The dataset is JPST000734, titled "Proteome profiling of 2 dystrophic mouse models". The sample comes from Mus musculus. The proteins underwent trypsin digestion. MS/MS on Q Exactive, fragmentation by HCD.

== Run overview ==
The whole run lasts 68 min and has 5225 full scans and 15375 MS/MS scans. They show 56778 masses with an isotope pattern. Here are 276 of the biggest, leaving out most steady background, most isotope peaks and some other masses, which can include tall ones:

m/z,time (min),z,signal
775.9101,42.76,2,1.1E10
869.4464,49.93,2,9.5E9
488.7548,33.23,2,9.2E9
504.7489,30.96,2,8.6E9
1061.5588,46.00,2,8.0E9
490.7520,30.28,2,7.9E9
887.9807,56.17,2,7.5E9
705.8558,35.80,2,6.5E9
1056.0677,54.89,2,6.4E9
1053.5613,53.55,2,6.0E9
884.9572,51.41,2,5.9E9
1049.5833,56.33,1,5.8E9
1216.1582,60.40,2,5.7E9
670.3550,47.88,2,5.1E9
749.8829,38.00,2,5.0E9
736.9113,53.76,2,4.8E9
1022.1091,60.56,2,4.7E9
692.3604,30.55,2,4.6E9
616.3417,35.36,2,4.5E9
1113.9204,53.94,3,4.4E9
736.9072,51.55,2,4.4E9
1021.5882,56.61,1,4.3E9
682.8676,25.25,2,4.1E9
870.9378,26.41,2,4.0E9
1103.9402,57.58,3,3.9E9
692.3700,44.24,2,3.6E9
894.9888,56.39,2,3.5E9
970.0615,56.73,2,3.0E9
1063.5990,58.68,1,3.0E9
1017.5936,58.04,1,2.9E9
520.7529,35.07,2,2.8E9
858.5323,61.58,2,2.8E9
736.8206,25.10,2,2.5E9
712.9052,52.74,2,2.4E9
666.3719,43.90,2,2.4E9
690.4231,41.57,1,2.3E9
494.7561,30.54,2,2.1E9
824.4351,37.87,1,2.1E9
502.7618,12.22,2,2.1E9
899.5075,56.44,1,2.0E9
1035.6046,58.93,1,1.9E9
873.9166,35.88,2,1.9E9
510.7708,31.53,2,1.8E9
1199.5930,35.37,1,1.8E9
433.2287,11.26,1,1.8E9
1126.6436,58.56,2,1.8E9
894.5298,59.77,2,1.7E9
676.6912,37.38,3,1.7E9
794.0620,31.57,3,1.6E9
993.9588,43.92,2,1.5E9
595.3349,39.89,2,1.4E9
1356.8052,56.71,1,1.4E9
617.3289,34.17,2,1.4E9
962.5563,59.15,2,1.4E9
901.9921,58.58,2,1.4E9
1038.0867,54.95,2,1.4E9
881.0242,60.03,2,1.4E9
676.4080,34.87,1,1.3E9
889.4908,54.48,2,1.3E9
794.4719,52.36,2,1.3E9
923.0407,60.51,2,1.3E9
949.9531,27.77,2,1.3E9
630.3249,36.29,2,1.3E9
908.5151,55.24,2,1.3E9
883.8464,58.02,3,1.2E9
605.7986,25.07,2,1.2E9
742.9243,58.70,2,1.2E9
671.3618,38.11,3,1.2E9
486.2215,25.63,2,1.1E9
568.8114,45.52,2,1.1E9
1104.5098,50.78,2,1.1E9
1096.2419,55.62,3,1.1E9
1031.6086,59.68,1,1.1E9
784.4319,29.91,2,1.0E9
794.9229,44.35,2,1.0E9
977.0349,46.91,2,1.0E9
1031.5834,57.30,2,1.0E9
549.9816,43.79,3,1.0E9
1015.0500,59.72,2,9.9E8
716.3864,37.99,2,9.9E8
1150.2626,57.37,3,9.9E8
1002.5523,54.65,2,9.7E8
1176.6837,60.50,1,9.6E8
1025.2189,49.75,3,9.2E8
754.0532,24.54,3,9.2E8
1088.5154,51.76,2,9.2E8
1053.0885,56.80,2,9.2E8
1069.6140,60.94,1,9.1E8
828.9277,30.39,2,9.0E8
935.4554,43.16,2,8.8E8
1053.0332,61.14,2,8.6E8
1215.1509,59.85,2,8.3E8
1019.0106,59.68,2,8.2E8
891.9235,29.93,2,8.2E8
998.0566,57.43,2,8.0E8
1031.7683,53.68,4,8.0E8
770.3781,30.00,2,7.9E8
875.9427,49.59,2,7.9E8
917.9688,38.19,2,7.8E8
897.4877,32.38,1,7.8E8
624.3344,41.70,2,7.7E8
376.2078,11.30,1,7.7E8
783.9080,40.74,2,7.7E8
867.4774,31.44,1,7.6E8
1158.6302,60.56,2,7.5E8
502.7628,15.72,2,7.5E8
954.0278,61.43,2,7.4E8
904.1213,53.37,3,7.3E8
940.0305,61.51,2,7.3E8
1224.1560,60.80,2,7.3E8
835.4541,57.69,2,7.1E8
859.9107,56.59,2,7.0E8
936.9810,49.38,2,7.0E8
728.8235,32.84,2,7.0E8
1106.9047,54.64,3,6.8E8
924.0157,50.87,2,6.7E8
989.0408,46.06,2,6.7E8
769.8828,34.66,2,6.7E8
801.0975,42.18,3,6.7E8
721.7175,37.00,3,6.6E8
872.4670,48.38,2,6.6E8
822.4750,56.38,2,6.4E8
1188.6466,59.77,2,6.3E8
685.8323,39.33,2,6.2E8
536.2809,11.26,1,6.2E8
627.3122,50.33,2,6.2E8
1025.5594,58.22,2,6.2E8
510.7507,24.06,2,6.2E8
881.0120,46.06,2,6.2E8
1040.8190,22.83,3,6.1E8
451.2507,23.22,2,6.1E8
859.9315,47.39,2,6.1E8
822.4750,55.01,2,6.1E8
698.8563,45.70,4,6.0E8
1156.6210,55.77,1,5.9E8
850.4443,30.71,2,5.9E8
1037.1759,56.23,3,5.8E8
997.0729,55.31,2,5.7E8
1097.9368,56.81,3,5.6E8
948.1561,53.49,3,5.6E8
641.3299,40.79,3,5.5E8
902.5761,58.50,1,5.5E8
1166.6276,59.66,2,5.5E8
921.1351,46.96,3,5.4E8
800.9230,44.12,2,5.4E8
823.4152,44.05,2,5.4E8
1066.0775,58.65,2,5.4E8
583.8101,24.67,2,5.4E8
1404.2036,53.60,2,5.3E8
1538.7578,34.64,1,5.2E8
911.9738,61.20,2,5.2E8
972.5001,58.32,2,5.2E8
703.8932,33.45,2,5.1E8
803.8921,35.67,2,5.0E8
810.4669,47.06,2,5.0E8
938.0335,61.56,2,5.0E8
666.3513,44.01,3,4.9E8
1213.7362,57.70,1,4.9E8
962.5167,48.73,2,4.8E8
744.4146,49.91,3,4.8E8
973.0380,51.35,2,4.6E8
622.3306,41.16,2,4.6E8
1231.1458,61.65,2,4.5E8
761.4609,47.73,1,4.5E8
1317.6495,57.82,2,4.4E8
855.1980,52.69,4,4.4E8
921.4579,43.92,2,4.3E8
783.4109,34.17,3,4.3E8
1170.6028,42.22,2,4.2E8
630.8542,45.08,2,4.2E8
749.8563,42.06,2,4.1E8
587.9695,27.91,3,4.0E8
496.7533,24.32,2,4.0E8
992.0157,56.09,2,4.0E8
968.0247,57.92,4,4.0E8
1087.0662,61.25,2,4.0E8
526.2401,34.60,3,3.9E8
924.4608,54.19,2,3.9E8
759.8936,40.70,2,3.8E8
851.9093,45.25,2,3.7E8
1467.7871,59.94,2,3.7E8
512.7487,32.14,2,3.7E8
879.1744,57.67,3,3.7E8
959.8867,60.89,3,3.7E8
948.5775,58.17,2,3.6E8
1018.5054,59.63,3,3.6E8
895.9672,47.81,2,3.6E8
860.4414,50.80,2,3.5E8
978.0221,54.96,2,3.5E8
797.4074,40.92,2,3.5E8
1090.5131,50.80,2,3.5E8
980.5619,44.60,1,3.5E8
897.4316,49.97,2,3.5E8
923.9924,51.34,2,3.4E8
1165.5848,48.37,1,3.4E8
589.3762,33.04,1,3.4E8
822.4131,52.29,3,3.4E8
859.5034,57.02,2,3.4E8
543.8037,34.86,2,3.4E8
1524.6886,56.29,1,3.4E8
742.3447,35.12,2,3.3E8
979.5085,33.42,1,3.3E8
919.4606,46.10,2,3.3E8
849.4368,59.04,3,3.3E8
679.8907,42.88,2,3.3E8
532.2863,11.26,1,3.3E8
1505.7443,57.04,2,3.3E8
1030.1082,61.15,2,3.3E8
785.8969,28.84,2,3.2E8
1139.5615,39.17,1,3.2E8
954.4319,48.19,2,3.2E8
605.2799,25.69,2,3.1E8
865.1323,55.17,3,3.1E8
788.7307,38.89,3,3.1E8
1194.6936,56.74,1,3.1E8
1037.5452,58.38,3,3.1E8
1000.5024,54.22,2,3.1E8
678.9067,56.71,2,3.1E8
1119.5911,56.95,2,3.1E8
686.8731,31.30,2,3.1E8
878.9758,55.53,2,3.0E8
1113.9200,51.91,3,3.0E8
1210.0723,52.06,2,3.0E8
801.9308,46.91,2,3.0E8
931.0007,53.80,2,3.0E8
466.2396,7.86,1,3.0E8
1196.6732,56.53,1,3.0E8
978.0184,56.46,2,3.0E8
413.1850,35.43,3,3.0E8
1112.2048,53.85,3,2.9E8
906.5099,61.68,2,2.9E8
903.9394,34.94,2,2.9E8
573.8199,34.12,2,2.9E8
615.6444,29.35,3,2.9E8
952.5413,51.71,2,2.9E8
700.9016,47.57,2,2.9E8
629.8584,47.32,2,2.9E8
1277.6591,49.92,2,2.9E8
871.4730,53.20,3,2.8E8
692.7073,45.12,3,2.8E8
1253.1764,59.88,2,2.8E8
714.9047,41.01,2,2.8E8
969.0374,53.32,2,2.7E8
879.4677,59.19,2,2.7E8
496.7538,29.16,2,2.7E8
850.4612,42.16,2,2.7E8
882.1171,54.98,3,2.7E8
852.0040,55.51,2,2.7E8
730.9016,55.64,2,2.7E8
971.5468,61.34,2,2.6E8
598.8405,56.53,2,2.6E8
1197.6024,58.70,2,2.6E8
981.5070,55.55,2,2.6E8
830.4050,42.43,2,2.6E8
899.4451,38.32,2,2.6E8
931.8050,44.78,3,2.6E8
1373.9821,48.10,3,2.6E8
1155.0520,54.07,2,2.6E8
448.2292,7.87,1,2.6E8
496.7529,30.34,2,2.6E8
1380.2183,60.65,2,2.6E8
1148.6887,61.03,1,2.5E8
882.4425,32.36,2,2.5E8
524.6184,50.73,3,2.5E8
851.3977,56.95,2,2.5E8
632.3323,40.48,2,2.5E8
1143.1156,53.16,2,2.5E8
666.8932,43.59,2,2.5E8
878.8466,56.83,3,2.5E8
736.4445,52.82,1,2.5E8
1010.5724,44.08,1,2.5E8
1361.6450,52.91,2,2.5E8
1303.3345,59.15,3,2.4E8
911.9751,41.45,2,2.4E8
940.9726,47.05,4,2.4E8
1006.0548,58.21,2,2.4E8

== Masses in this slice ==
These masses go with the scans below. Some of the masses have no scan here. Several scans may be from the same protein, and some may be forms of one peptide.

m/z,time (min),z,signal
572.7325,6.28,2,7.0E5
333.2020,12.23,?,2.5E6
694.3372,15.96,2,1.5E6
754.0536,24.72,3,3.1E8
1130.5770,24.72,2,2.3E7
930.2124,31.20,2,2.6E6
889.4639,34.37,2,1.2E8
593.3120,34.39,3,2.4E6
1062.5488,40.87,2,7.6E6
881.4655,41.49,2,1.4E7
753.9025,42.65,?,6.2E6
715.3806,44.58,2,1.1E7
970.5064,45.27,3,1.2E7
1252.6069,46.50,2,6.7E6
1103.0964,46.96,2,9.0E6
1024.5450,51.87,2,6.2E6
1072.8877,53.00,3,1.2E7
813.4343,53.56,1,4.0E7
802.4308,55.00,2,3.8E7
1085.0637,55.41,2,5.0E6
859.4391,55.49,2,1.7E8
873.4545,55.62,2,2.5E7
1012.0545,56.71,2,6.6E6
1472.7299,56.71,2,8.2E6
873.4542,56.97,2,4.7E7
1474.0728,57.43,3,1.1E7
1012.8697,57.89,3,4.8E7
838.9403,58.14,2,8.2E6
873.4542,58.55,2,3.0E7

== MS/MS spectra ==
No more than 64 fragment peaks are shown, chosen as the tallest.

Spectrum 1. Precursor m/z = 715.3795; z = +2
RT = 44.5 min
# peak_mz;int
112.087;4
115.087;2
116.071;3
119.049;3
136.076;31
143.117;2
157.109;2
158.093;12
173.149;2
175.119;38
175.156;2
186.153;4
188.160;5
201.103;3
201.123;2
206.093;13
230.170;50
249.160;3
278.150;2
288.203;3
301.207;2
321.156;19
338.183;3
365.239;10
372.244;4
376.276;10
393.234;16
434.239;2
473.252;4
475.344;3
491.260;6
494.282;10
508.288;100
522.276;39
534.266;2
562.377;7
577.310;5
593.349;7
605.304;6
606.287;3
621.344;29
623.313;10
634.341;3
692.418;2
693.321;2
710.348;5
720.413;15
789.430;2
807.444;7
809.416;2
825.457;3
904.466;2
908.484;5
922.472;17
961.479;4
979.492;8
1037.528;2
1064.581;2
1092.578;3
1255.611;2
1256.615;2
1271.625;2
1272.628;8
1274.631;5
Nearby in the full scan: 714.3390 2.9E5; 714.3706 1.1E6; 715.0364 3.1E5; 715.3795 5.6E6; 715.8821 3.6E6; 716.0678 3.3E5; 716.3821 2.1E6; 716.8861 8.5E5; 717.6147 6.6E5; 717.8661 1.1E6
Ions assigned: 175.119 (y1) | 338.183 (y2) | 508.288 (y4) | 623.313 (y5) | 710.348 (y6) | 809.416 (y7) | 908.484 (y8) | 1037.528 (y9) | 393.234 (b1) | 522.276 (b2) | 621.344 (b3) | 720.413 (b4) | 807.444 (b5) | 922.472 (b6) | 979.492 (b7) | 1092.578 (b8) | 157.109 (y1-H2O) | 158.093 (y1-NH3) | 321.156 (y2-NH3) | 434.239 (y3-NH3) | 491.260 (y4-NH3) | 605.304 (y5-H2O) | 606.287 (y5-NH3) | 693.321 (y6-NH3) | 789.430 (b5-H2O) | 904.466 (b6-H2O) | 961.479 (b7-H2O) | 365.239 (a1) | 494.282 (a2) | 593.349 (a3) | 692.418 (a4) | 1064.581 (a8) | 112.087 (imm(R-NH3)) | 136.076 (imm(Y)) | 230.170 (tag ion)
Peptide candidates:
- (tmt)-YEVVSDGLYR, 0.99
Source protein: Obscurin (Obscn, A2AAJ9)

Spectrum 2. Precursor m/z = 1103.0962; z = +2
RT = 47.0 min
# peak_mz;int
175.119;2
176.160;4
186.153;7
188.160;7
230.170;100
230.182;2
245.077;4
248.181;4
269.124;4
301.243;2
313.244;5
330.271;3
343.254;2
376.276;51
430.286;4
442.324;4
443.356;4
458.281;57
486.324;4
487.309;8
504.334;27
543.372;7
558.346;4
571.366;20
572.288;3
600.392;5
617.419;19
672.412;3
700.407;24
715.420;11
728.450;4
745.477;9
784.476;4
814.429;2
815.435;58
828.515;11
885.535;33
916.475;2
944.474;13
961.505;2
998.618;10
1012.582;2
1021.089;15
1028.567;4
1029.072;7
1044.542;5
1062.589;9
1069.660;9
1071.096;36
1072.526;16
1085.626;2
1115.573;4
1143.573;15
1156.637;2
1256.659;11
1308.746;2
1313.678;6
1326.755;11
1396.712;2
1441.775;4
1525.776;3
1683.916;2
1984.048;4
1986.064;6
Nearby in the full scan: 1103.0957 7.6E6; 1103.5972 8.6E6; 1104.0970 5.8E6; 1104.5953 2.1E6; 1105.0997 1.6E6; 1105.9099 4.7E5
Ions assigned: 376.276 (y1) | 504.334 (y2) | 617.419 (y3) | 745.477 (y4) | 458.281 (b1) | 571.366 (b2) | 700.407 (b3) | 815.435 (b4) | 944.474 (b5) | 1072.526 (b6) | 1143.573 (b7) | 572.288 (b7^2) | 1256.659 (b8) | 1313.678 (b9) | 486.324 (y2-H2O) | 487.309 (y2-NH3) | 600.392 (y3-NH3) | 728.450 (y4-NH3) | 828.515 (y5-CH4SO) | 885.535 (y6-CH4SO) | 998.618 (y7-CH4SO) | 1069.660 (y8-CH4SO) | 1326.755 (y10-CH4SO) | 1683.916 (y13-CH4SO) | 1396.712 (b10-CH4SO) | 430.286 (a1) | 543.372 (a2) | 672.412 (a3) | 1044.542 (a6) | 1115.573 (a7) | 1071.096 (p-CH4SO^2) | 245.077 (int ED) | 230.170 (tag ion)
Peptide candidates:
- (tmt)-K(succ)IEDEQALGM(ox)QLQK(tmt), 0.90
Source protein: Myosin-1 (Myh1, Q5SX40) (or a close relative)

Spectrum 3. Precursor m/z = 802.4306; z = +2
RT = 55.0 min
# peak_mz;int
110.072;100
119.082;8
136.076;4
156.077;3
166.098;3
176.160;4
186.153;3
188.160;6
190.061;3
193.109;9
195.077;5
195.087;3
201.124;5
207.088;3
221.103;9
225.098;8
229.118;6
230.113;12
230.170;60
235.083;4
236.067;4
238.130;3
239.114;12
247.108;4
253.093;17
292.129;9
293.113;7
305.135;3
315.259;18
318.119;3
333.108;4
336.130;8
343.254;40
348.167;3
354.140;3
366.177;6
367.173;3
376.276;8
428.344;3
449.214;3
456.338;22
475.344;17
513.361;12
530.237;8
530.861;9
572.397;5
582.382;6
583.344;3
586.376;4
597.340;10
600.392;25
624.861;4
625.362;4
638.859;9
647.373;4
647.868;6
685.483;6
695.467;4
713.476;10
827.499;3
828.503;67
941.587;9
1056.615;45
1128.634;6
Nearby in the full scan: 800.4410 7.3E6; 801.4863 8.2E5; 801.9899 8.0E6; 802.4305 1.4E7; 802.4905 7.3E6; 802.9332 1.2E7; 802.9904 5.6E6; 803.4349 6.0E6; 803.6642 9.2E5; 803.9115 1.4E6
Ions assigned: 343.254 (b1) | 456.338 (b2) | 513.361 (b3) | 600.392 (b4) | 713.476 (b5) | 828.503 (b6) | 941.587 (b7) | 1056.615 (b8) | 597.340 (b9^2) | 647.868 (b10^2) | 292.129 (y2-H2O) | 293.113 (y2-NH3) | 530.237 (y4-H2O) | 582.382 (b4-H2O) | 695.467 (b5-H2O) | 638.859 (b10-H2O^2) | 315.259 (a1) | 428.344 (a2) | 572.397 (a4) | 685.483 (a5) | 201.124 (int SI) | 221.103 (int HT-H2O) | 225.098 (int DH-CO) | 229.118 (int ID) | 230.113 (int TQ) | 239.114 (int HT) | 253.093 (int DH) | 336.130 (int DHT-H2O) | 354.140 (int DHT) | 366.177 (int IDH) | 367.173 (int HTQ) | 110.072 (imm(H)) | 136.076 (imm(Y)) | 230.170 (tag ion)
Peptide candidates:
- (tmt)-LLGSIDIDHTQY, 0.50
- (tmt)-LLGSLDIDHTQY, 0.50
Source protein: Myosin-1 (Myh1, Q5SX40) (or a close relative)

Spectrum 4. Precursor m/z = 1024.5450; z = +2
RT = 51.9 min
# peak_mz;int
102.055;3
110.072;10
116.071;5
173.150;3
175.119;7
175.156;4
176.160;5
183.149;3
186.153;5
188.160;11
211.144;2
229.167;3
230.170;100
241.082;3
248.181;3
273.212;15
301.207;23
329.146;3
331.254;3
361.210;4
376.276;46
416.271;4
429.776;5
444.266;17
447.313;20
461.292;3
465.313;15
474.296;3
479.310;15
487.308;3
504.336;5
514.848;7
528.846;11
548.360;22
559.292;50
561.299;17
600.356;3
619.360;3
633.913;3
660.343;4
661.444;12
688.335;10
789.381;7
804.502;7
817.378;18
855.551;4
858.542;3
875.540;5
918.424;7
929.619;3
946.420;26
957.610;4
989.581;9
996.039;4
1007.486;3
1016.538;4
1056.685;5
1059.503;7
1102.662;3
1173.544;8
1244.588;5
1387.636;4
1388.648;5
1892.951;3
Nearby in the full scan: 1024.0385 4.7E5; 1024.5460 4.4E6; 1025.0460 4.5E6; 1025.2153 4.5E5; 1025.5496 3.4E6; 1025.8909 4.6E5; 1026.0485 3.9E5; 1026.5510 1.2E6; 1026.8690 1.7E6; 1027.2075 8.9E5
Ions assigned: 376.276 (y1) | 447.313 (y2) | 548.360 (y3) | 661.444 (y4) | 804.502 (y5) | 875.540 (y6) | 989.581 (y7) | 1102.662 (y8) | 301.207 (b1) | 444.266 (b2) | 559.292 (b3) | 688.335 (b4) | 817.378 (b5) | 946.420 (b6) | 1059.503 (b7) | 1173.544 (b8) | 1244.588 (b9) | 1387.636 (b10) | 273.212 (a1) | 416.271 (a2) | 660.343 (a4) | 789.381 (a5) | 918.424 (a6) | 329.146 (int NAE(me)) | 102.055 (imm(E)) | 230.170 (tag ion) | 1388.648 (b10 isotope)
Peptide candidates:
- (tmt)-AE(me)DEEEINAE(me)LTAK(tmt), 0.90
Source protein: Myosin-1 (Myh1, Q5SX40) (or a close relative)

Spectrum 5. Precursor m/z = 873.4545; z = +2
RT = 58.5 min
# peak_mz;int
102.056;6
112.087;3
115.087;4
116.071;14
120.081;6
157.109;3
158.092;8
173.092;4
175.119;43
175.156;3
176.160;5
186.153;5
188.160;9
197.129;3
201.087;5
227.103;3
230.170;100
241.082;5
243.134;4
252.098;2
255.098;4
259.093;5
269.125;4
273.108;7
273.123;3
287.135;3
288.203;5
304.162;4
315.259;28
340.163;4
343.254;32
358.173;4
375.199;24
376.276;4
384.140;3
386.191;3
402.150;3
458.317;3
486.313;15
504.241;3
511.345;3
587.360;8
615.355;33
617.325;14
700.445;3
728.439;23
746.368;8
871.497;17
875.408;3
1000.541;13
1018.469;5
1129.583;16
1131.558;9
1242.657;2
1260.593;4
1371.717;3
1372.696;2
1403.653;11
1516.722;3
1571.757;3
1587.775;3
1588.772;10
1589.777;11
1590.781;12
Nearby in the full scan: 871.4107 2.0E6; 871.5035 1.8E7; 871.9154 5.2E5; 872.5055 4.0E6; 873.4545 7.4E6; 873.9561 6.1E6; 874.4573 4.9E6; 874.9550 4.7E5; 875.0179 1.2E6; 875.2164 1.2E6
Ions assigned: 175.119 (y1) | 304.162 (y2) | 375.199 (y3) | 504.241 (y4) | 617.325 (y5) | 746.368 (y6) | 875.408 (y7) | 1018.469 (y8) | 1131.558 (y9) | 1260.593 (y10) | 1403.653 (y11) | 343.254 (b1) | 486.313 (b2) | 615.355 (b3) | 728.439 (b4) | 871.497 (b5) | 1000.541 (b6) | 1129.583 (b7) | 1242.657 (b8) | 1371.717 (b9) | 157.109 (y1-H2O) | 158.092 (y1-NH3) | 287.135 (y2-NH3) | 358.173 (y3-NH3) | 315.259 (a1) | 458.317 (a2) | 587.360 (a3) | 700.445 (a4) | 173.092 (int EA-CO) | 201.087 (int EA) | 241.082 (int EE-H2O) | 243.134 (int EL) | 255.098 (int E(me)E-H2O) | 259.093 (int EE) | 273.108 (int E(me)E) | 384.140 (int E(me)EE-H2O) | 386.191 (int E(me)EL) | 402.150 (int E(me)EE) | 102.056 (imm(E)) | 112.087 (imm(R-NH3)) | 230.170 (tag ion)
Peptide candidates:
- (tmt)-IE(me)ELE(me)EEIEAER, 0.45
- (tmt)-IE(me)ELE(me)EELEAER, 0.45
Source protein: Myosin-1 (Myh1, Q5SX40) (or a close relative)

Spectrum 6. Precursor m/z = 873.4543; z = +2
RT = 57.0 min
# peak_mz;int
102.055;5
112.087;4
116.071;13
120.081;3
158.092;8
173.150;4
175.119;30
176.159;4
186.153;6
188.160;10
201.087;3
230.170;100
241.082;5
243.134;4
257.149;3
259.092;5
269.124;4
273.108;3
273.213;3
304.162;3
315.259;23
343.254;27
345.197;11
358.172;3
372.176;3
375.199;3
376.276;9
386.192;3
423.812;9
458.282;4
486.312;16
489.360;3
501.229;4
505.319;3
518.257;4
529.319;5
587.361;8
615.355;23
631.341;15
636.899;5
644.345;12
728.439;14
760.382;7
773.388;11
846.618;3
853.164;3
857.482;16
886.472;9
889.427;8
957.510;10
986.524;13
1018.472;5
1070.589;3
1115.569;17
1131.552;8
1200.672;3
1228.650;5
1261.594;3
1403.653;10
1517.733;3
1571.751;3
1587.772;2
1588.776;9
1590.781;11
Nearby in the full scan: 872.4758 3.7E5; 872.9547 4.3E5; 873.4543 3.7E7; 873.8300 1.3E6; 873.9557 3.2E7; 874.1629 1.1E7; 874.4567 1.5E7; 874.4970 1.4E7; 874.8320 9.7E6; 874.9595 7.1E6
Ions assigned: 175.119 (y1) | 304.162 (y2) | 375.199 (y3) | 518.257 (y4) | 631.341 (y5) | 760.382 (y6) | 889.427 (y7) | 1018.472 (y8) | 1131.552 (y9) | 1403.653 (y11) | 343.254 (b1) | 486.312 (b2) | 615.355 (b3) | 728.439 (b4) | 857.482 (b5) | 986.524 (b6) | 1115.569 (b7) | 1228.650 (b8) | 158.092 (y1-NH3) | 358.172 (y3-NH3) | 501.229 (y4-NH3) | 315.259 (a1) | 587.361 (a3) | 201.087 (int AE) | 241.082 (int EE-H2O) | 243.134 (int EL) | 257.149 (int IE(me)) | 259.092 (int EE) | 273.108 (int E(me)E) | 372.176 (int ELE) | 386.192 (int E(me)EL) | 102.055 (imm(E)) | 112.087 (imm(R-NH3)) | 230.170 (tag ion)
Peptide candidates:
- (tmt)-IE(me)ELEEEIE(me)AER, 0.45
- (tmt)-IE(me)ELEEELE(me)AER, 0.45
Source protein: Myosin-1 (Myh1, Q5SX40) (or a close relative)

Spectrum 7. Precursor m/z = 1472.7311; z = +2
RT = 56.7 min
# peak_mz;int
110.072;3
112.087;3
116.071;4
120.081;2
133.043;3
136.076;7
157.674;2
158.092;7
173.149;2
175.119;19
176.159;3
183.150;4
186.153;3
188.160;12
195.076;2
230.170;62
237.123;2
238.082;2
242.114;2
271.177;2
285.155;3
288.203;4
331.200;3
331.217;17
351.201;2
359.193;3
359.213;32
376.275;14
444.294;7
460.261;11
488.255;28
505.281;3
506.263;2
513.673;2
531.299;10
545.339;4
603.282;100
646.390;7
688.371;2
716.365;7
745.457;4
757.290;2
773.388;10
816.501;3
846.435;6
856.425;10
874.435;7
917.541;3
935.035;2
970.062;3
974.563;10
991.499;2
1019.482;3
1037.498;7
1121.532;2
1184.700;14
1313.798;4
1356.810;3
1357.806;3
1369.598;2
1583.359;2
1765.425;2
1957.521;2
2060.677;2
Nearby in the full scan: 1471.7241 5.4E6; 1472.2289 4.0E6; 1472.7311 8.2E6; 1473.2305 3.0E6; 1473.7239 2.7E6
Ions assigned: 175.119 (y1) | 288.203 (y2) | 444.294 (y4) | 545.339 (y5) | 646.390 (y6) | 745.457 (y7) | 816.501 (y8) | 917.541 (y9) | 974.563 (y10) | 1184.700 (y12) | 359.213 (b1) | 488.255 (b2) | 603.282 (b3) | 716.365 (b4) | 773.388 (b5) | 874.435 (b6) | 1037.498 (b7) | 158.092 (y1-NH3) | 271.177 (y2-NH3) | 856.425 (b6-H2O) | 1019.482 (b7-H2O) | 331.217 (a1) | 460.261 (a2) | 688.371 (a4) | 846.435 (a6) | 359.193 (int VTTG) | 112.087 (imm(R-NH3)) | 133.043 (imm(C(cam))) | 136.076 (imm(Y)) | 230.170 (tag ion)
Peptide candidates:
- (tmt)-EEDLGTYTC(cam)C(cam)VSNPLGTAVTTGVLR with an M+2 precursor, 0.98
Source protein: Obscurin (Obscn, A2AAJ9)

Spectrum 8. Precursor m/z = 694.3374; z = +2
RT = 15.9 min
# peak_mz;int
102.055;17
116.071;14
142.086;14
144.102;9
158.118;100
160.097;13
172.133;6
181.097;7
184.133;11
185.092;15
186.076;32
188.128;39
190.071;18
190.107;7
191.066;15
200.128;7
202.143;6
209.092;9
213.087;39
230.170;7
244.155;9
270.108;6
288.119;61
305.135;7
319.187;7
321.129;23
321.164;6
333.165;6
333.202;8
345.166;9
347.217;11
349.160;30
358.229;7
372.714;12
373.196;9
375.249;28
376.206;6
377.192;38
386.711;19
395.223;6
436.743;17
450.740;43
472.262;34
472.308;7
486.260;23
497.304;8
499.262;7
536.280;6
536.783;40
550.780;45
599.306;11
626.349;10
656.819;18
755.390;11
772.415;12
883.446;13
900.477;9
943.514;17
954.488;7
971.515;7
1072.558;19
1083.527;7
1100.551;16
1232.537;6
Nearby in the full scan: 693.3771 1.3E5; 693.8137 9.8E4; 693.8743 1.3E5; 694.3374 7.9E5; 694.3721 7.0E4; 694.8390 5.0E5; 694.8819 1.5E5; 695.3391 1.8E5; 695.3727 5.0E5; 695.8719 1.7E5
Ions assigned: 191.066 (y2) | 288.119 (y3) | 358.229 (b1) | 772.415 (b4) | 900.477 (b5) | 450.740 (b5^2) | 971.515 (b6) | 486.260 (b6^2) | 1100.551 (b7) | 550.780 (b7^2) | 599.306 (b8^2) | 656.819 (b9^2) | 270.108 (y3-H2O) | 497.304 (b2-NH3) | 626.349 (b3-NH3) | 755.390 (b4-NH3) | 883.446 (b5-NH3) | 954.488 (b6-NH3) | 1083.527 (b7-NH3) | 943.514 (a6) | 1072.558 (a7) | 102.055 (imm(E)) | 230.170 (tag ion)
Peptide candidates:
- (tmt)-QREEQAEPDG, 0.99
Source protein: Myosin-1 (Myh1, Q5SX40) (or a close relative)

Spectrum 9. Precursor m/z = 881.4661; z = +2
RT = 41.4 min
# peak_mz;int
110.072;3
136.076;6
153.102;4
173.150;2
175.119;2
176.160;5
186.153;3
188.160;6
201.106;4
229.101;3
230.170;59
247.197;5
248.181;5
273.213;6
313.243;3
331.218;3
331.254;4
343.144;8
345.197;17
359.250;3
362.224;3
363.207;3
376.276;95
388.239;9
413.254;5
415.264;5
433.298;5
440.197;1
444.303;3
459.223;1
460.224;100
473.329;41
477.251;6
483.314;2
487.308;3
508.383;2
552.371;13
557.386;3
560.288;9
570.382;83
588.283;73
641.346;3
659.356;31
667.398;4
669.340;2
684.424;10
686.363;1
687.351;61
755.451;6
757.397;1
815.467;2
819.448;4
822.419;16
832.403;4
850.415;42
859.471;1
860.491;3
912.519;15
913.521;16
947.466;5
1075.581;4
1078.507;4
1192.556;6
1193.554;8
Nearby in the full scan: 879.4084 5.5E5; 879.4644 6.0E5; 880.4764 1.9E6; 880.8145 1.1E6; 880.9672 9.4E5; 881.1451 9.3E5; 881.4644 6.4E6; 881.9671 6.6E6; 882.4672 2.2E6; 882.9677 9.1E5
Ions assigned: 376.276 (y1) | 473.329 (y2) | 570.382 (y3) | 684.424 (y4) | 815.467 (y5) | 912.519 (y6) | 1075.581 (y7) | 345.197 (b1) | 460.224 (b2) | 588.283 (b3) | 687.351 (b4) | 850.415 (b5) | 947.466 (b6) | 1078.507 (b7) | 1192.556 (b8) | 359.250 (y1-NH3) | 552.371 (y3-H2O) | 667.398 (y4-NH3) | 669.340 (b4-H2O) | 832.403 (b5-H2O) | 560.288 (a3) | 659.356 (a4) | 822.419 (a5) | 201.106 (int PM-CO) | 229.101 (int PM) | 343.144 (int PMN) | 440.197 (int PMNP) | 136.076 (imm(Y)) | 230.170 (tag ion) | 913.521 (y6 isotope) | 1193.554 (b8 isotope)
Peptide candidates:
- (tmt)-DDQVYPMNPPK(tmt), 0.99
Source protein: Myosin-1 (Myh1, Q5SX40)

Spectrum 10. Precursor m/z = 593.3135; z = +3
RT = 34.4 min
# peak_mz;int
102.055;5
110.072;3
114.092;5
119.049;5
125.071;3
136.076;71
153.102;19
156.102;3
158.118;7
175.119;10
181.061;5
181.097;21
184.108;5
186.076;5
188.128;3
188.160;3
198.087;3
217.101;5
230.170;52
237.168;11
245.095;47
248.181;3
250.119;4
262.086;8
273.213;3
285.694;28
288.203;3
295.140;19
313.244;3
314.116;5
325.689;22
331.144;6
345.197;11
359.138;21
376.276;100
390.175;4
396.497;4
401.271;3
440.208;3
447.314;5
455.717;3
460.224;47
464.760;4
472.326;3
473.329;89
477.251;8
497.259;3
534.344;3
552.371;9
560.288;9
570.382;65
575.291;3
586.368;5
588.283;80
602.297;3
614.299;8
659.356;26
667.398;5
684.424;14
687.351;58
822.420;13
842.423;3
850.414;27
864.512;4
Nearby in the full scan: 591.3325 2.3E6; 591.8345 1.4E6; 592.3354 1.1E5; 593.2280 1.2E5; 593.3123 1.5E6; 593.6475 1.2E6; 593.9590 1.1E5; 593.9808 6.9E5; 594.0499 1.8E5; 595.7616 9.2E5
Against scan 9, the neutral mass is about 16.00 Da heavier. Shared peaks include that scan's b2, b3, b4, b5, y1, y2, y3 and y4.
Ions assigned: 376.276 (y1) | 473.329 (y2) | 237.168 (y2^2) | 570.382 (y3) | 285.694 (y3^2) | 684.424 (y4) | 464.760 (y6^2) | 345.197 (b1) | 460.224 (b2) | 588.283 (b3) | 687.351 (b4) | 850.414 (b5) | 552.371 (y3-H2O) | 667.398 (y4-NH3) | 864.512 (y6-CH4SO) | 560.288 (a3) | 659.356 (a4) | 822.420 (a5) | 217.101 (int PM(ox)-CO) | 245.095 (int PM(ox)) | 262.086 (int M(ox)N) | 359.138 (int PM(ox)N) | 136.076 (imm(Y)) | 230.170 (tag ion)
Peptide candidates:
- (tmt)-DDQVYPM(ox)NPPK(tmt), 0.99
Source protein: Myosin-1 (Myh1, Q5SX40)

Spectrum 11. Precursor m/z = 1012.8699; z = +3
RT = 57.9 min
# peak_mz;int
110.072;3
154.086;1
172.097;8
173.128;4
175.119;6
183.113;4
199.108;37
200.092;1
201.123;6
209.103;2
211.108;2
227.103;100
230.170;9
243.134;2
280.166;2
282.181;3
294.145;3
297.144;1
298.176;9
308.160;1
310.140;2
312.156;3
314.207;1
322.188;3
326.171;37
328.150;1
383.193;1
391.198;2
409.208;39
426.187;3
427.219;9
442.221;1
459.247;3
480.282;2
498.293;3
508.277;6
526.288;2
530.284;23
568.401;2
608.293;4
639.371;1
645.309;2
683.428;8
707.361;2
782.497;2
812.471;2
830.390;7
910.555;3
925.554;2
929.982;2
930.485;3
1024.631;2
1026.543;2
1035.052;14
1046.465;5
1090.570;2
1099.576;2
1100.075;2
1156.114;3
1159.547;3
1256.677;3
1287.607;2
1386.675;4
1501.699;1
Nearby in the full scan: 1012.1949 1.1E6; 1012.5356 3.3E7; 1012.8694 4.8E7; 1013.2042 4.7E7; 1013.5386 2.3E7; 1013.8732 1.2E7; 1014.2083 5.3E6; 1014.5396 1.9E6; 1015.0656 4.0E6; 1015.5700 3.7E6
Ions assigned: 175.119 (y1) | 322.188 (y2) | 459.247 (y3) | 530.284 (y4) | 645.309 (y5) | 830.390 (y7) | 1046.465 (y9) | 1159.547 (y10) | 1287.607 (y11) | 1386.675 (y12) | 1501.699 (y13) | 442.221 (y3-NH3) | 110.072 (imm(H)) | 230.170 (tag ion)
Peptide candidates:
- (tmt)-VPEVTVLEPLK(succ)DVQLSEGQDAHFR with an M+1 precursor, 0.40
Source protein: Obscurin (Obscn, A2AAJ9), if the peptide is right

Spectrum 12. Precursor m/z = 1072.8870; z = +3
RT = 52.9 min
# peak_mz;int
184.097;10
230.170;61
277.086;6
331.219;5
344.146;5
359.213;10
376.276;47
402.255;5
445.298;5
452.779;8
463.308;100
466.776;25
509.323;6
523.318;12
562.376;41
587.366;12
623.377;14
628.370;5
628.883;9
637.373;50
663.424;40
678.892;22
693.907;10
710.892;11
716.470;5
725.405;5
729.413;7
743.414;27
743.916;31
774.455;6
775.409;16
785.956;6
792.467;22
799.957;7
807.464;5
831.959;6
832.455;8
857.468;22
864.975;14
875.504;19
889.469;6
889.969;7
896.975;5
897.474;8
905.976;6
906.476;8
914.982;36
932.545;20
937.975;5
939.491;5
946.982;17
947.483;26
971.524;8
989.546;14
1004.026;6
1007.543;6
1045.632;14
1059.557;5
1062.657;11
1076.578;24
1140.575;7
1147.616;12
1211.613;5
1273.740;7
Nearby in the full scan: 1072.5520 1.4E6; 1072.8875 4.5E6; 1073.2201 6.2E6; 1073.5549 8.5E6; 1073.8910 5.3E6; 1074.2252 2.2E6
Ions assigned: 376.276 (y1) | 463.308 (y2) | 359.213 (b1) | 716.470 (b2) | 402.255 (b3^2) | 932.545 (b4) | 466.776 (b4^2) | 445.298 (y2-H2O) | 331.219 (a1) | 344.146 (int IDD) | 230.170 (tag ion)
Peptide candidates:
- (tmt)-EK(tmt)SEMK(succ)MEIDDLASNMEVISK(tmt) with an M+2 precursor, 0.20
- (tmt)-EK(tmt)SEMK(succ)MEIDDLASN(deam)MEVISK(tmt) with an M+1 precursor, 0.20
Source protein: Myosin-1 (Myh1, Q5SX40), if the peptide is right

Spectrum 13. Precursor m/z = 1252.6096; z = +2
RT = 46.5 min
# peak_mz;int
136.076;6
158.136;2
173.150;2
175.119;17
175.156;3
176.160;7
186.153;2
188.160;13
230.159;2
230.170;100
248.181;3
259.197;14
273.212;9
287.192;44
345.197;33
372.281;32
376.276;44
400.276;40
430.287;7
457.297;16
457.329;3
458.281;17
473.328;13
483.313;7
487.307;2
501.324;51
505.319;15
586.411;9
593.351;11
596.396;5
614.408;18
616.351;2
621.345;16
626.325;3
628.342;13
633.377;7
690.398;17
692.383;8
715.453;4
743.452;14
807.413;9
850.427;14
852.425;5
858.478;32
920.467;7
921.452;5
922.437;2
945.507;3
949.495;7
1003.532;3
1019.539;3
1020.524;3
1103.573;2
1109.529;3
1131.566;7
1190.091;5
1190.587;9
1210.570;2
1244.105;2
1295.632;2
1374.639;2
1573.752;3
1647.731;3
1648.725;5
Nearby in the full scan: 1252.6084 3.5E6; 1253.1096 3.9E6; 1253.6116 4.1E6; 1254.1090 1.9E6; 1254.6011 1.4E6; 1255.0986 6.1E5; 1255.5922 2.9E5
Ions assigned: 376.276 (y1) | 505.319 (y2) | 633.377 (y3) | 690.398 (y4) | 850.427 (y5) | 949.495 (y6) | 1109.529 (y7) | 1210.570 (y8) | 287.192 (b1) | 400.276 (b2) | 501.324 (b3) | 614.408 (b4) | 743.452 (b5) | 858.478 (b6) | 945.507 (b7) | 1131.566 (b9) | 487.307 (y2-H2O) | 616.351 (y3-NH3) | 483.313 (b3-H2O) | 596.396 (b4-H2O) | 259.197 (a1) | 372.281 (a2) | 473.328 (a3) | 586.411 (a4) | 715.453 (a5) | 1103.573 (a9) | 136.076 (imm(Y)) | 230.170 (tag ion)
Peptide candidates:
- (tmt)-GLTIEDSGEYTC(cam)VC(cam)GQEK(tmt), 0.99
Source protein: Obscurin (Obscn, A2AAJ9)

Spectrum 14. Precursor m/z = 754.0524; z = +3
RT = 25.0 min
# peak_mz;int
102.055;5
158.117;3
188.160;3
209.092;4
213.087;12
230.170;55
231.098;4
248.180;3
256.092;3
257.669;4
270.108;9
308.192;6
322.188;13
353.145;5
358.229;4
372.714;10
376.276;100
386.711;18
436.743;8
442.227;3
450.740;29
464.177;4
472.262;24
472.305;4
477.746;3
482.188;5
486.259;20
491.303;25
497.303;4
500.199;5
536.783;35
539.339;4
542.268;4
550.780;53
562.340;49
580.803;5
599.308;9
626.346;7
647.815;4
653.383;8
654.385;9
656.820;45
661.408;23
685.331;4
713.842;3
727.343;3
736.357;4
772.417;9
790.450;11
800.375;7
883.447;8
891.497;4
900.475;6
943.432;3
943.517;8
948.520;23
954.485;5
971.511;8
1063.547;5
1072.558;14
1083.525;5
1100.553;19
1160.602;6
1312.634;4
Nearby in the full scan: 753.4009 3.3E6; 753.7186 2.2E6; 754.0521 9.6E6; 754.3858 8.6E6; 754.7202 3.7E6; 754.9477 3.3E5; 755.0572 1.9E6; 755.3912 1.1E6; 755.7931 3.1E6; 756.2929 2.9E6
Compared with scan 8, this peptide measures about 872.48 Da heavier. The peaks in common include that scan's b5, b5^2, b6, b6^2, b7, b7^2, b8^2 and b9^2. Moved by the same mass: scan 8's y2 to 1063.547 (y8 here), y3 to 1160.602 (y9 here).
Ions assigned: 376.276 (y1) | 491.303 (y2) | 562.340 (y3) | 661.408 (y4) | 790.450 (y5) | 891.497 (y6) | 948.520 (y7) | 1063.547 (y8) | 1160.602 (y9) | 580.803 (y9^2) | 358.229 (b1) | 257.669 (b2^2) | 322.188 (b3^2) | 772.417 (b4) | 386.711 (b4^2) | 900.475 (b5) | 450.740 (b5^2) | 971.511 (b6) | 486.259 (b6^2) | 1100.553 (b7) | 550.780 (b7^2) | 599.308 (b8^2) | 1312.634 (b9) | 656.820 (b9^2) | 685.331 (b10^2) | 800.375 (b12^2) | 736.357 (y12-NH3^2) | 497.303 (b2-NH3) | 626.346 (b3-NH3) | 883.447 (b5-NH3) | 442.227 (b5-NH3^2) | 954.485 (b6-NH3) | 477.746 (b6-NH3^2) | 1083.525 (b7-NH3) | 542.268 (b7-NH3^2) | 647.815 (b9-H2O^2) | 727.343 (b11-NH3^2) | 943.517 (a6) | 1072.558 (a7) | 213.087 (int PD) | 231.098 (int TE) | 270.108 (int PDG) | 500.199 (int PDGTE) | 102.055 (imm(E)) | 230.170 (tag ion)
Peptide candidates:
- (tmt)-QREEQAEPDGTEVADK(tmt), 0.99
Source protein: Myosin-1 (Myh1, Q5SX40) (or a close relative)

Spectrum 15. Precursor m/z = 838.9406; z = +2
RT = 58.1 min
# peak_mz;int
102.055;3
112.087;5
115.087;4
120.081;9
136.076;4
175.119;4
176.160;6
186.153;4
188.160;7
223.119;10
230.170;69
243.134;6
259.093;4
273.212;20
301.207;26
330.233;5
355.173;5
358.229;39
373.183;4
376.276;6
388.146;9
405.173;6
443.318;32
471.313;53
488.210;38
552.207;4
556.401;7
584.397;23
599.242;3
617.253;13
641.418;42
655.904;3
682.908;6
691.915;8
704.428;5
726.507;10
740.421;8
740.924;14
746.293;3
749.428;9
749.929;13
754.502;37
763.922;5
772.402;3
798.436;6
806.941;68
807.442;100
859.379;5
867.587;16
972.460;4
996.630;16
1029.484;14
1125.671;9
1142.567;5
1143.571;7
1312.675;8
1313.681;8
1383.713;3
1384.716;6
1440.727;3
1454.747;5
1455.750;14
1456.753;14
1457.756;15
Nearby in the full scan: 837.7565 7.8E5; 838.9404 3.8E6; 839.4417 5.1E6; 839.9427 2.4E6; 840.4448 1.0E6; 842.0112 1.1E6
Ions assigned: 405.173 (y3) | 552.207 (y4) | 301.207 (b1) | 358.229 (b2) | 471.313 (b3) | 584.397 (b4) | 641.418 (b5) | 754.502 (b6) | 867.587 (b7) | 996.630 (b8) | 1125.671 (b9) | 388.146 (y3-NH3) | 488.210 (y4-CH4SO) | 617.253 (y5-CH4SO) | 746.293 (y6-CH4SO) | 859.379 (y7-CH4SO) | 972.460 (y8-CH4SO) | 1029.484 (y9-CH4SO) | 1142.567 (y10-CH4SO) | 1312.675 (y12-CH4SO) | 273.212 (a1) | 330.233 (a2) | 443.318 (a3) | 556.401 (a4) | 726.507 (a6) | 806.941 (p-CH4SO^2) | 102.055 (imm(E)) | 112.087 (imm(R-NH3)) | 230.170 (tag ion) | 807.442 (p-CH4SO^2 isotope) | 1143.571 (y10-CH4SO isotope) | 1313.681 (y12-CH4SO isotope)
Peptide candidates:
- (tmt)-AGLLGLLEEM(ox)RDD, 0.99
Source protein: Myosin-1 (Myh1, Q5SX40) (or a close relative)

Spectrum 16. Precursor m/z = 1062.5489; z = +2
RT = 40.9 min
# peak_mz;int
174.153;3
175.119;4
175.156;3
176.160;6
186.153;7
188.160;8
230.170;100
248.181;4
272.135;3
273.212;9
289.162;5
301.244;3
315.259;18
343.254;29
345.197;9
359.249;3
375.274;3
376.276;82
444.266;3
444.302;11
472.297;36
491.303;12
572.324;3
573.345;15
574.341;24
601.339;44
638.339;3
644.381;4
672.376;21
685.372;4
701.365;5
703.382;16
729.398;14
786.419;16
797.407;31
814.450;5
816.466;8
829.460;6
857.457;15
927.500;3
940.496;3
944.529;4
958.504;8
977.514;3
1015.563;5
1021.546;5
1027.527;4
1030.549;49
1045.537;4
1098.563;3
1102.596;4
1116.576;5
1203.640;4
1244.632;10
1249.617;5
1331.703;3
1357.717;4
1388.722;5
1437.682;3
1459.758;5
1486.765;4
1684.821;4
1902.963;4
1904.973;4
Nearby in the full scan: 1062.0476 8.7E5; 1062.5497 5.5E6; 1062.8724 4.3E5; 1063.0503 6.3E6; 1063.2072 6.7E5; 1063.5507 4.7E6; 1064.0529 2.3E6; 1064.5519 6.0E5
Ions assigned: 376.276 (y1) | 491.303 (y2) | 638.339 (y3) | 343.254 (b1) | 472.297 (b2) | 601.339 (b3) | 672.376 (b4) | 729.398 (b5) | 786.419 (b6) | 857.457 (b7) | 958.504 (b8) | 1045.537 (b9) | 1116.576 (b10) | 1244.632 (b11) | 1357.717 (b12) | 1486.765 (b13) | 359.249 (y1-NH3) | 574.341 (y3-CH4SO) | 703.382 (y4-CH4SO) | 816.466 (y5-CH4SO) | 944.529 (y6-CH4SO) | 1015.563 (y7-CH4SO) | 1102.596 (y8-CH4SO) | 1203.640 (y9-CH4SO) | 1331.703 (y11-CH4SO) | 1388.722 (y12-CH4SO) | 1459.758 (y13-CH4SO) | 940.496 (b8-H2O) | 1027.527 (b9-H2O) | 1098.563 (b10-H2O) | 1684.821 (b15-CH4SO) | 315.259 (a1) | 444.302 (a2) | 573.345 (a3) | 644.381 (a4) | 829.460 (a7) | 1030.549 (p-CH4SO^2) | 230.170 (tag ion)
Peptide candidates:
- (tmt)-LEEAGGATSAQIEM(ox)N(deam)K(tmt), 0.99
Source protein: Myosin-1 (Myh1, Q5SX40) (or a close relative)

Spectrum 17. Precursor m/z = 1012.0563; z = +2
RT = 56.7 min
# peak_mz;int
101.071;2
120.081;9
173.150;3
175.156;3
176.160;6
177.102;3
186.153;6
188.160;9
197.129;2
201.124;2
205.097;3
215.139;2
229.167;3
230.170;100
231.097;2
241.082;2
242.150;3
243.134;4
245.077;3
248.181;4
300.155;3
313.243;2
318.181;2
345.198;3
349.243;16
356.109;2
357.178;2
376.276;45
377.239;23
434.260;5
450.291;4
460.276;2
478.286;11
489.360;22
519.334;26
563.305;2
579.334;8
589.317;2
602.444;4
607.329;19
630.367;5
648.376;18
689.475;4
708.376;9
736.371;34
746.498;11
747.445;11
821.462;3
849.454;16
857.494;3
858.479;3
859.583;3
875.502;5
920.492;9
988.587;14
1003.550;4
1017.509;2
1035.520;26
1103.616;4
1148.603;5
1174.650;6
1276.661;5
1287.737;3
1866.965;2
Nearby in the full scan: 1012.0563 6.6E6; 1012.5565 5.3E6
Ions assigned: 376.276 (y1) | 519.334 (y2) | 648.376 (y3) | 747.445 (y4) | 875.502 (y5) | 988.587 (y6) | 1103.616 (y7) | 1174.650 (y8) | 1287.737 (y9) | 377.239 (b1) | 478.286 (b2) | 607.329 (b3) | 736.371 (b4) | 849.454 (b5) | 920.492 (b6) | 1035.520 (b7) | 1148.603 (b8) | 1276.661 (b9) | 630.367 (y3-H2O) | 857.494 (y5-H2O) | 858.479 (y5-NH3) | 460.276 (b2-H2O) | 589.317 (b3-H2O) | 1017.509 (b7-H2O) | 349.243 (a1) | 450.291 (a2) | 579.334 (a3) | 708.376 (a4) | 821.462 (a5) | 215.139 (int EL-CO) | 231.097 (int TE) | 242.150 (int LQ) | 243.134 (int EL) | 300.155 (int LAD) | 357.178 (int DLQ) | 101.071 (imm(Q)) | 120.081 (imm(F)) | 230.170 (tag ion)
Peptide candidates:
- (tmt)-FTEELADLQVEE(me)K(tmt), 0.90
Source protein: Obscurin (Obscn, A2AAJ9)

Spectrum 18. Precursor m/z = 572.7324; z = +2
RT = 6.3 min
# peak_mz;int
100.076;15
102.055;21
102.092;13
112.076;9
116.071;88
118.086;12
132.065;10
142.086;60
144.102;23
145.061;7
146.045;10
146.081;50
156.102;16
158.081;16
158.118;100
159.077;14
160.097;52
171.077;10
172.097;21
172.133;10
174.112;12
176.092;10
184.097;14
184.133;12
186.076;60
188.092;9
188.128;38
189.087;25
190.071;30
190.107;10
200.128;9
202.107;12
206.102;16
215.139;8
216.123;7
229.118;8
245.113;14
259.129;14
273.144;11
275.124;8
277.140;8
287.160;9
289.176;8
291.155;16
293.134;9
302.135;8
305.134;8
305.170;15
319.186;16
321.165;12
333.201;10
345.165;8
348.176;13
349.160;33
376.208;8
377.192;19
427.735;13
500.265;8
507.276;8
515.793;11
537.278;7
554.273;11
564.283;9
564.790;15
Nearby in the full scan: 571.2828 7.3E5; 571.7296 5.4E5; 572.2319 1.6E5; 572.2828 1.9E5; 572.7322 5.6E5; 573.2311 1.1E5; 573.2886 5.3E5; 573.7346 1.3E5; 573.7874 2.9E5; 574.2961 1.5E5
Ions assigned: none
Peptide candidates: unidentified

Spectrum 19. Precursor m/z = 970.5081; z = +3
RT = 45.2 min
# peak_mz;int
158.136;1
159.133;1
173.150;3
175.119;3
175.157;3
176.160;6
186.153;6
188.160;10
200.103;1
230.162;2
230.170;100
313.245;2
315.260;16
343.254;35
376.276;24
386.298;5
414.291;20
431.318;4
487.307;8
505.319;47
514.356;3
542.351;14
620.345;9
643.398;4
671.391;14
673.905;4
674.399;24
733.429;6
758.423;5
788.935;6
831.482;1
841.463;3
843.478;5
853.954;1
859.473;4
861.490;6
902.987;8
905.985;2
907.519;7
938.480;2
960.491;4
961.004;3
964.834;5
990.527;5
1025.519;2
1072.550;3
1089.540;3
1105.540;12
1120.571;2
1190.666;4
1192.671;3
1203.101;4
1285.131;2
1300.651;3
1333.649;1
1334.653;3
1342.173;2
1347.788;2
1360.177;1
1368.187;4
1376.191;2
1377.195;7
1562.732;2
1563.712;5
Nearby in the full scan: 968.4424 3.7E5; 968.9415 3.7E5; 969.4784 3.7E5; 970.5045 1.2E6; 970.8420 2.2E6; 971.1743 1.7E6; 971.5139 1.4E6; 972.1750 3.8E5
Ions assigned: 376.276 (y1) | 505.319 (y2) | 620.345 (y3) | 733.429 (y4) | 861.490 (y5) | 1347.788 (y7) | 674.399 (y7^2) | 788.935 (y9^2) | 902.987 (y11^2) | 343.254 (b1) | 414.291 (b2) | 542.351 (b3) | 671.391 (b4) | 758.423 (b5) | 859.473 (b6) | 1105.540 (b8) | 1333.649 (b10) | 1562.732 (b12) | 960.491 (b13^2) | 1203.101 (b17^2) | 487.307 (y2-H2O) | 843.478 (y5-H2O) | 841.463 (b6-H2O) | 315.260 (a1) | 386.298 (a2) | 514.356 (a3) | 643.398 (a4) | 831.482 (a6) | 964.834 (p-NH3^3) | 200.103 (int AQ) | 230.170 (tag ion)
Peptide candidates:
- (tmt)-LAQESTMDVENDK(tmt)Q(deam)QLDEK(tmt), 0.90
- (tmt)-LAQESTMDVEN(deam)DK(tmt)QQLDEK(tmt), 0.10
Source protein: Myosin-1 (Myh1, Q5SX40)

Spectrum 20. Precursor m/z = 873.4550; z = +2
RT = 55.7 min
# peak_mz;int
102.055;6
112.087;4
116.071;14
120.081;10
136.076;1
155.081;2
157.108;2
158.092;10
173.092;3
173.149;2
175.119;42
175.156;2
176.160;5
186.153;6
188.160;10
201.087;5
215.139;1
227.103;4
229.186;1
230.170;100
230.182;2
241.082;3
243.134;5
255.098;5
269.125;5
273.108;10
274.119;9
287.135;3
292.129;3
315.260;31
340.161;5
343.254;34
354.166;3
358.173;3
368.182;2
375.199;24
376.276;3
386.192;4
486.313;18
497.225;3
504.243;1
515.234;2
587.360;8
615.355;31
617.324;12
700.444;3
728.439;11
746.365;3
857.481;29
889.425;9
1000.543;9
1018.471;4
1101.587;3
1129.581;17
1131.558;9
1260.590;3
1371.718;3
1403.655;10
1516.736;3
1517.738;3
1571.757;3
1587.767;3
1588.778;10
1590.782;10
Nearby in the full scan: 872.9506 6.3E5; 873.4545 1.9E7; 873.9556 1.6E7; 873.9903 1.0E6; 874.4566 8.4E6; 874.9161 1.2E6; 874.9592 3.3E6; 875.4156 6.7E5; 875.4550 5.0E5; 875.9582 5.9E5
Ions assigned: 175.119 (y1) | 375.199 (y3) | 504.243 (y4) | 617.324 (y5) | 746.365 (y6) | 889.425 (y7) | 1018.471 (y8) | 1131.558 (y9) | 1260.590 (y10) | 1403.655 (y11) | 343.254 (b1) | 486.313 (b2) | 615.355 (b3) | 728.439 (b4) | 857.481 (b5) | 1000.543 (b6) | 1129.581 (b7) | 1371.718 (b9) | 157.108 (y1-H2O) | 158.092 (y1-NH3) | 287.135 (y2-NH3) | 358.173 (y3-NH3) | 315.260 (a1) | 587.360 (a3) | 700.444 (a4) | 1101.587 (a7) | 173.092 (int EA-CO) | 201.087 (int EA) | 215.139 (int EL-CO) | 243.134 (int EL) | 255.098 (int E(me)E-H2O) | 273.108 (int E(me)E) | 368.182 (int E(me)EL-H2O) | 386.192 (int E(me)EL) | 515.234 (int E(me)ELE) | 102.055 (imm(E)) | 112.087 (imm(R-NH3)) | 230.170 (tag ion)
Peptide candidates:
- (tmt)-IE(me)ELEE(me)EIEAER, 0.45
- (tmt)-IE(me)ELEE(me)ELEAER, 0.45
Source protein: Myosin-1 (Myh1, Q5SX40) (or a close relative)

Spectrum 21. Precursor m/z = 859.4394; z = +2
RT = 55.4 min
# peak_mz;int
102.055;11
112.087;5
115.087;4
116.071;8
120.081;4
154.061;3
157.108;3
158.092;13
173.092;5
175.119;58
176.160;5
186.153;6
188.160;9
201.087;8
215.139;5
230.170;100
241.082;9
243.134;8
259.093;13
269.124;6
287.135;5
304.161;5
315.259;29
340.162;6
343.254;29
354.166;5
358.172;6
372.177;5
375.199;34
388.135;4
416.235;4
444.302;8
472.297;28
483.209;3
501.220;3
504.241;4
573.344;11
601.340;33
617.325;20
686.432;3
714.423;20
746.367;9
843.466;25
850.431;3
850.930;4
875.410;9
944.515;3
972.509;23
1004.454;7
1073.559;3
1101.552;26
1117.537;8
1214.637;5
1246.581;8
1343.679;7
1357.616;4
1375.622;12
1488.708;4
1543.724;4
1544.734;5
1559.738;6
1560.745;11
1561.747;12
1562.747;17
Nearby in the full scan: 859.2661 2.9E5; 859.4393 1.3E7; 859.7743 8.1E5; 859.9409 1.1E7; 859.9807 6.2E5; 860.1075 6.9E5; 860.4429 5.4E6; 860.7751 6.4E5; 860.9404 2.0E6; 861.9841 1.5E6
Ions assigned: 175.119 (y1) | 304.161 (y2) | 375.199 (y3) | 504.241 (y4) | 617.325 (y5) | 746.367 (y6) | 875.410 (y7) | 1004.454 (y8) | 1117.537 (y9) | 1246.581 (y10) | 1375.622 (y11) | 343.254 (b1) | 472.297 (b2) | 601.340 (b3) | 714.423 (b4) | 843.466 (b5) | 972.509 (b6) | 1101.552 (b7) | 1214.637 (b8) | 1343.679 (b9) | 157.108 (y1-H2O) | 158.092 (y1-NH3) | 287.135 (y2-NH3) | 358.172 (y3-NH3) | 1357.616 (y11-H2O) | 315.259 (a1) | 444.302 (a2) | 573.344 (a3) | 686.432 (a4) | 944.515 (a6) | 1073.559 (a7) | 850.431 (p-H2O^2) | 850.930 (p-NH3^2) | 173.092 (int EA-CO) | 201.087 (int EA) | 215.139 (int EL-CO) | 241.082 (int EE-H2O) | 243.134 (int EL) | 259.093 (int EE) | 354.166 (int EEL-H2O) | 372.177 (int EEL) | 388.135 (int EEE) | 501.220 (int EELE) | 102.055 (imm(E)) | 112.087 (imm(R-NH3)) | 230.170 (tag ion)
Peptide candidates:
- (tmt)-IEELEEEIEAER, 0.50
- (tmt)-IEELEEELEAER, 0.50
Source protein: Myosin-1 (Myh1, Q5SX40) (or a close relative)

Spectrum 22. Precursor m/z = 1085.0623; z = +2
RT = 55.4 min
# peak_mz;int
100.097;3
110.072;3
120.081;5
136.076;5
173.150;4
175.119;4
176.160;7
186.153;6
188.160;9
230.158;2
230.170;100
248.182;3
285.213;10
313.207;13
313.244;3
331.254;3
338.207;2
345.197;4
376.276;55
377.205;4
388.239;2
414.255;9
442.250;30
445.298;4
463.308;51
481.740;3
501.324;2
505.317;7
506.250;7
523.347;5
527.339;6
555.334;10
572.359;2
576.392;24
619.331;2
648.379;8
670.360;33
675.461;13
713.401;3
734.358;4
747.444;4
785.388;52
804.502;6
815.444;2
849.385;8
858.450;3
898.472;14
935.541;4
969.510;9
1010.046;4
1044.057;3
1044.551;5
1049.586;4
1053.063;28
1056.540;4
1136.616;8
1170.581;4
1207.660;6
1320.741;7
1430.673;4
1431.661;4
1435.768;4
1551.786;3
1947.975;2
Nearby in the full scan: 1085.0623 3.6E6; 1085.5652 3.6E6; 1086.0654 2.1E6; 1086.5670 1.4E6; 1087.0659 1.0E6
Ions assigned: 376.276 (y1) | 463.308 (y2) | 576.392 (y3) | 675.461 (y4) | 804.502 (y5) | 935.541 (y6) | 1049.586 (y7) | 1136.616 (y8) | 1207.660 (y9) | 1320.741 (y10) | 1435.768 (y11) | 377.205 (b1) | 506.250 (b2) | 619.331 (b3) | 734.358 (b4) | 849.385 (b5) | 445.298 (y2-H2O) | 442.250 (b2-CH4SO) | 555.334 (b3-CH4SO) | 670.360 (b4-CH4SO) | 785.388 (b5-CH4SO) | 898.472 (b6-CH4SO) | 969.510 (b7-CH4SO) | 1056.540 (b8-CH4SO) | 1170.581 (b9-CH4SO) | 1430.673 (b11-CH4SO) | 1053.063 (p-CH4SO^2) | 230.170 (tag ion)
Peptide candidates:
- (tmt)-M(ox)EIDDLASNMEVISK(tmt), 0.99
Source protein: Myosin-1 (Myh1, Q5SX40)

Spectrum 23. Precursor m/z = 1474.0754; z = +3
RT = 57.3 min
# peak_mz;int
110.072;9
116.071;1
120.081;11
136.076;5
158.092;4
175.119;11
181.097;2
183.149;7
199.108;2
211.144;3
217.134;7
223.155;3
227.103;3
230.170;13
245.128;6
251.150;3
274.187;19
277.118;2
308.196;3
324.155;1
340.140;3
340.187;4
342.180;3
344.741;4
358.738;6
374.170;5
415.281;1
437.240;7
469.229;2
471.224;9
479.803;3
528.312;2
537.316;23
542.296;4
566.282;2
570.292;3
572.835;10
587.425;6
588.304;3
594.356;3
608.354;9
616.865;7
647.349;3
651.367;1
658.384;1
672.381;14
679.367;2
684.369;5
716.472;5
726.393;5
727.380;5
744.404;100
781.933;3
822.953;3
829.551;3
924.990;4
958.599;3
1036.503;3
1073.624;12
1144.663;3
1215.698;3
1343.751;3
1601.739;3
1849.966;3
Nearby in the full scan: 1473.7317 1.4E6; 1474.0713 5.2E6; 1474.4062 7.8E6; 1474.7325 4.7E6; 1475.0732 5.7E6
Ions assigned: 175.119 (y1) | 274.187 (y2) | 647.349 (y5) | 744.404 (y6) | 587.425 (b1) | 716.472 (b2) | 358.738 (b2^2) | 829.551 (b3) | 415.281 (b3^2) | 958.599 (b4) | 479.803 (b4^2) | 1073.624 (b5) | 537.316 (b5^2) | 1144.663 (b6) | 572.835 (b6^2) | 1215.698 (b7) | 608.354 (b7^2) | 1343.751 (b8) | 672.381 (b8^2) | 924.990 (b13^2) | 158.092 (y1-NH3) | 726.393 (y6-H2O) | 727.380 (y6-NH3) | 528.312 (b5-H2O^2) | 822.953 (b11-H2O^2) | 183.149 (int PL-CO) | 199.108 (int PE-CO) | 211.144 (int PL) | 217.134 (int PF-CO) | 223.155 (int HI-CO) | 227.103 (int PE) | 245.128 (int PF) | 251.150 (int HI) | 277.118 (int FE) | 308.196 (int PPL) | 324.155 (int PEP) | 340.187 (int PLE) | 342.180 (int PPF) | 374.170 (int PFE) | 437.240 (int EPPL) | 469.229 (int PLEE) | 471.224 (int PPFE) | 566.282 (int PPLEE) | 570.292 (int PPFEV) | 679.367 (int PPLEEL) | 110.072 (imm(H)) | 120.081 (imm(F)) | 136.076 (imm(Y)) | 230.170 (tag ion)
Peptide candidates:
- (tmt)-K(tmt)EIEDAAQFATADPEPPLEELGYHIYSSDPPFEVR with an M+1 precursor, 0.90
Source protein: Pyruvate dehydrogenase E1 component subunit alpha, somatic form, mitochondrial (Pdha1, P35486)

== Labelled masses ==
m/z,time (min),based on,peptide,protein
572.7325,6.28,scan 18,unassigned,-
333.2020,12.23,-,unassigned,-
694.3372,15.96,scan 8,(tmt)-QREEQAEPDG,Myh1 (or a close relative)
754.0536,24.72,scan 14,(tmt)-QREEQAEPDGTEVADK(tmt),Myh1 (or a close relative)
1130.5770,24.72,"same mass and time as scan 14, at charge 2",(tmt)-QREEQAEPDGTEVADK(tmt),Myh1 (or a close relative)
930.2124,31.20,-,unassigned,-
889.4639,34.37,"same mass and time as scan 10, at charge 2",(tmt)-DDQVYPM(ox)NPPK(tmt),Myh1
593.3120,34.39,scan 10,(tmt)-DDQVYPM(ox)NPPK(tmt),Myh1
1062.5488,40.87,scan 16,(tmt)-LEEAGGATSAQIEM(ox)N(deam)K(tmt),Myh1 (or a close relative)
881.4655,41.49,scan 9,(tmt)-DDQVYPMNPPK(tmt),Myh1
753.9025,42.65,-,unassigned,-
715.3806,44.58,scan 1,(tmt)-YEVVSDGLYR,Obscn
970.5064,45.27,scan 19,(tmt)-LAQESTMDVENDK(tmt)Q(deam)QLDEK(tmt) (site uncertain),Myh1
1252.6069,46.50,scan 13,(tmt)-GLTIEDSGEYTC(cam)VC(cam)GQEK(tmt),Obscn
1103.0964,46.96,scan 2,(tmt)-K(succ)IEDEQALGM(ox)QLQK(tmt),Myh1 (or a close relative)
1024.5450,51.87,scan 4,(tmt)-AE(me)DEEEINAE(me)LTAK(tmt),Myh1 (or a close relative)
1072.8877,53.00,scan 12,(tmt)-EK(tmt)SEMK(succ)MEIDDLASNMEVISK(tmt) with an M+2 precursor (only a guess),"Myh1, if the peptide is right"
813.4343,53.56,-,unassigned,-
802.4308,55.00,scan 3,(tmt)-LLGSIDIDHTQY (I or L uncertain),Myh1 (or a close relative)
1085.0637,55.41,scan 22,(tmt)-M(ox)EIDDLASNMEVISK(tmt),Myh1
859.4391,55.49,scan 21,(tmt)-IEELEEEIEAER (I or L uncertain),Myh1 (or a close relative)
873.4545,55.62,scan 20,(tmt)-IE(me)ELEE(me)EIEAER (I or L uncertain),Myh1 (or a close relative)
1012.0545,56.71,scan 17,(tmt)-FTEELADLQVEE(me)K(tmt),Obscn
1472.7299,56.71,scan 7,(tmt)-EEDLGTYTC(cam)C(cam)VSNPLGTAVTTGVLR with an M+2 precursor,Obscn
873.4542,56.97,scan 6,(tmt)-IE(me)ELEEEIE(me)AER (I or L uncertain),Myh1 (or a close relative)
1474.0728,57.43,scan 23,(tmt)-K(tmt)EIEDAAQFATADPEPPLEELGYHIYSSDPPFEVR with an M+1 precursor,Pdha1
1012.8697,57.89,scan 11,(tmt)-VPEVTVLEPLK(succ)DVQLSEGQDAHFR with an M+1 precursor (only a guess),"Obscn, if the peptide is right"
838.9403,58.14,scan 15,(tmt)-AGLLGLLEEM(ox)RDD,Myh1 (or a close relative)
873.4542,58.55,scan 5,(tmt)-IE(me)ELE(me)EEIEAER (I or L uncertain),Myh1 (or a close relative)

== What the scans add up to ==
- Scans 1, 7, 13 and 17: 4 peptides of Obscurin (Obscn, A2AAJ9). These scans cover residues 2767-2776, 3350-3362, 4102-4119 and 8445-8469 of its 8886 residues. Scan 11 may belong here too.
- Scans 2, 3, 4, 5, 6, 8, 9, 10, 14, 15, 16, 19, 20, 21 and 22: 11 peptides of Myosin-1 (Myh1, Q5SX40). These scans cover residues 74-84, 371-386, 752-763, 774-786, 933-946, 1068-1086, 1100-1113, 1122-1133, 1157-1172 and 1233-1247 of its 1942 residues. 8 of the peptides could also come from a close relative. Scan 12 may belong here too.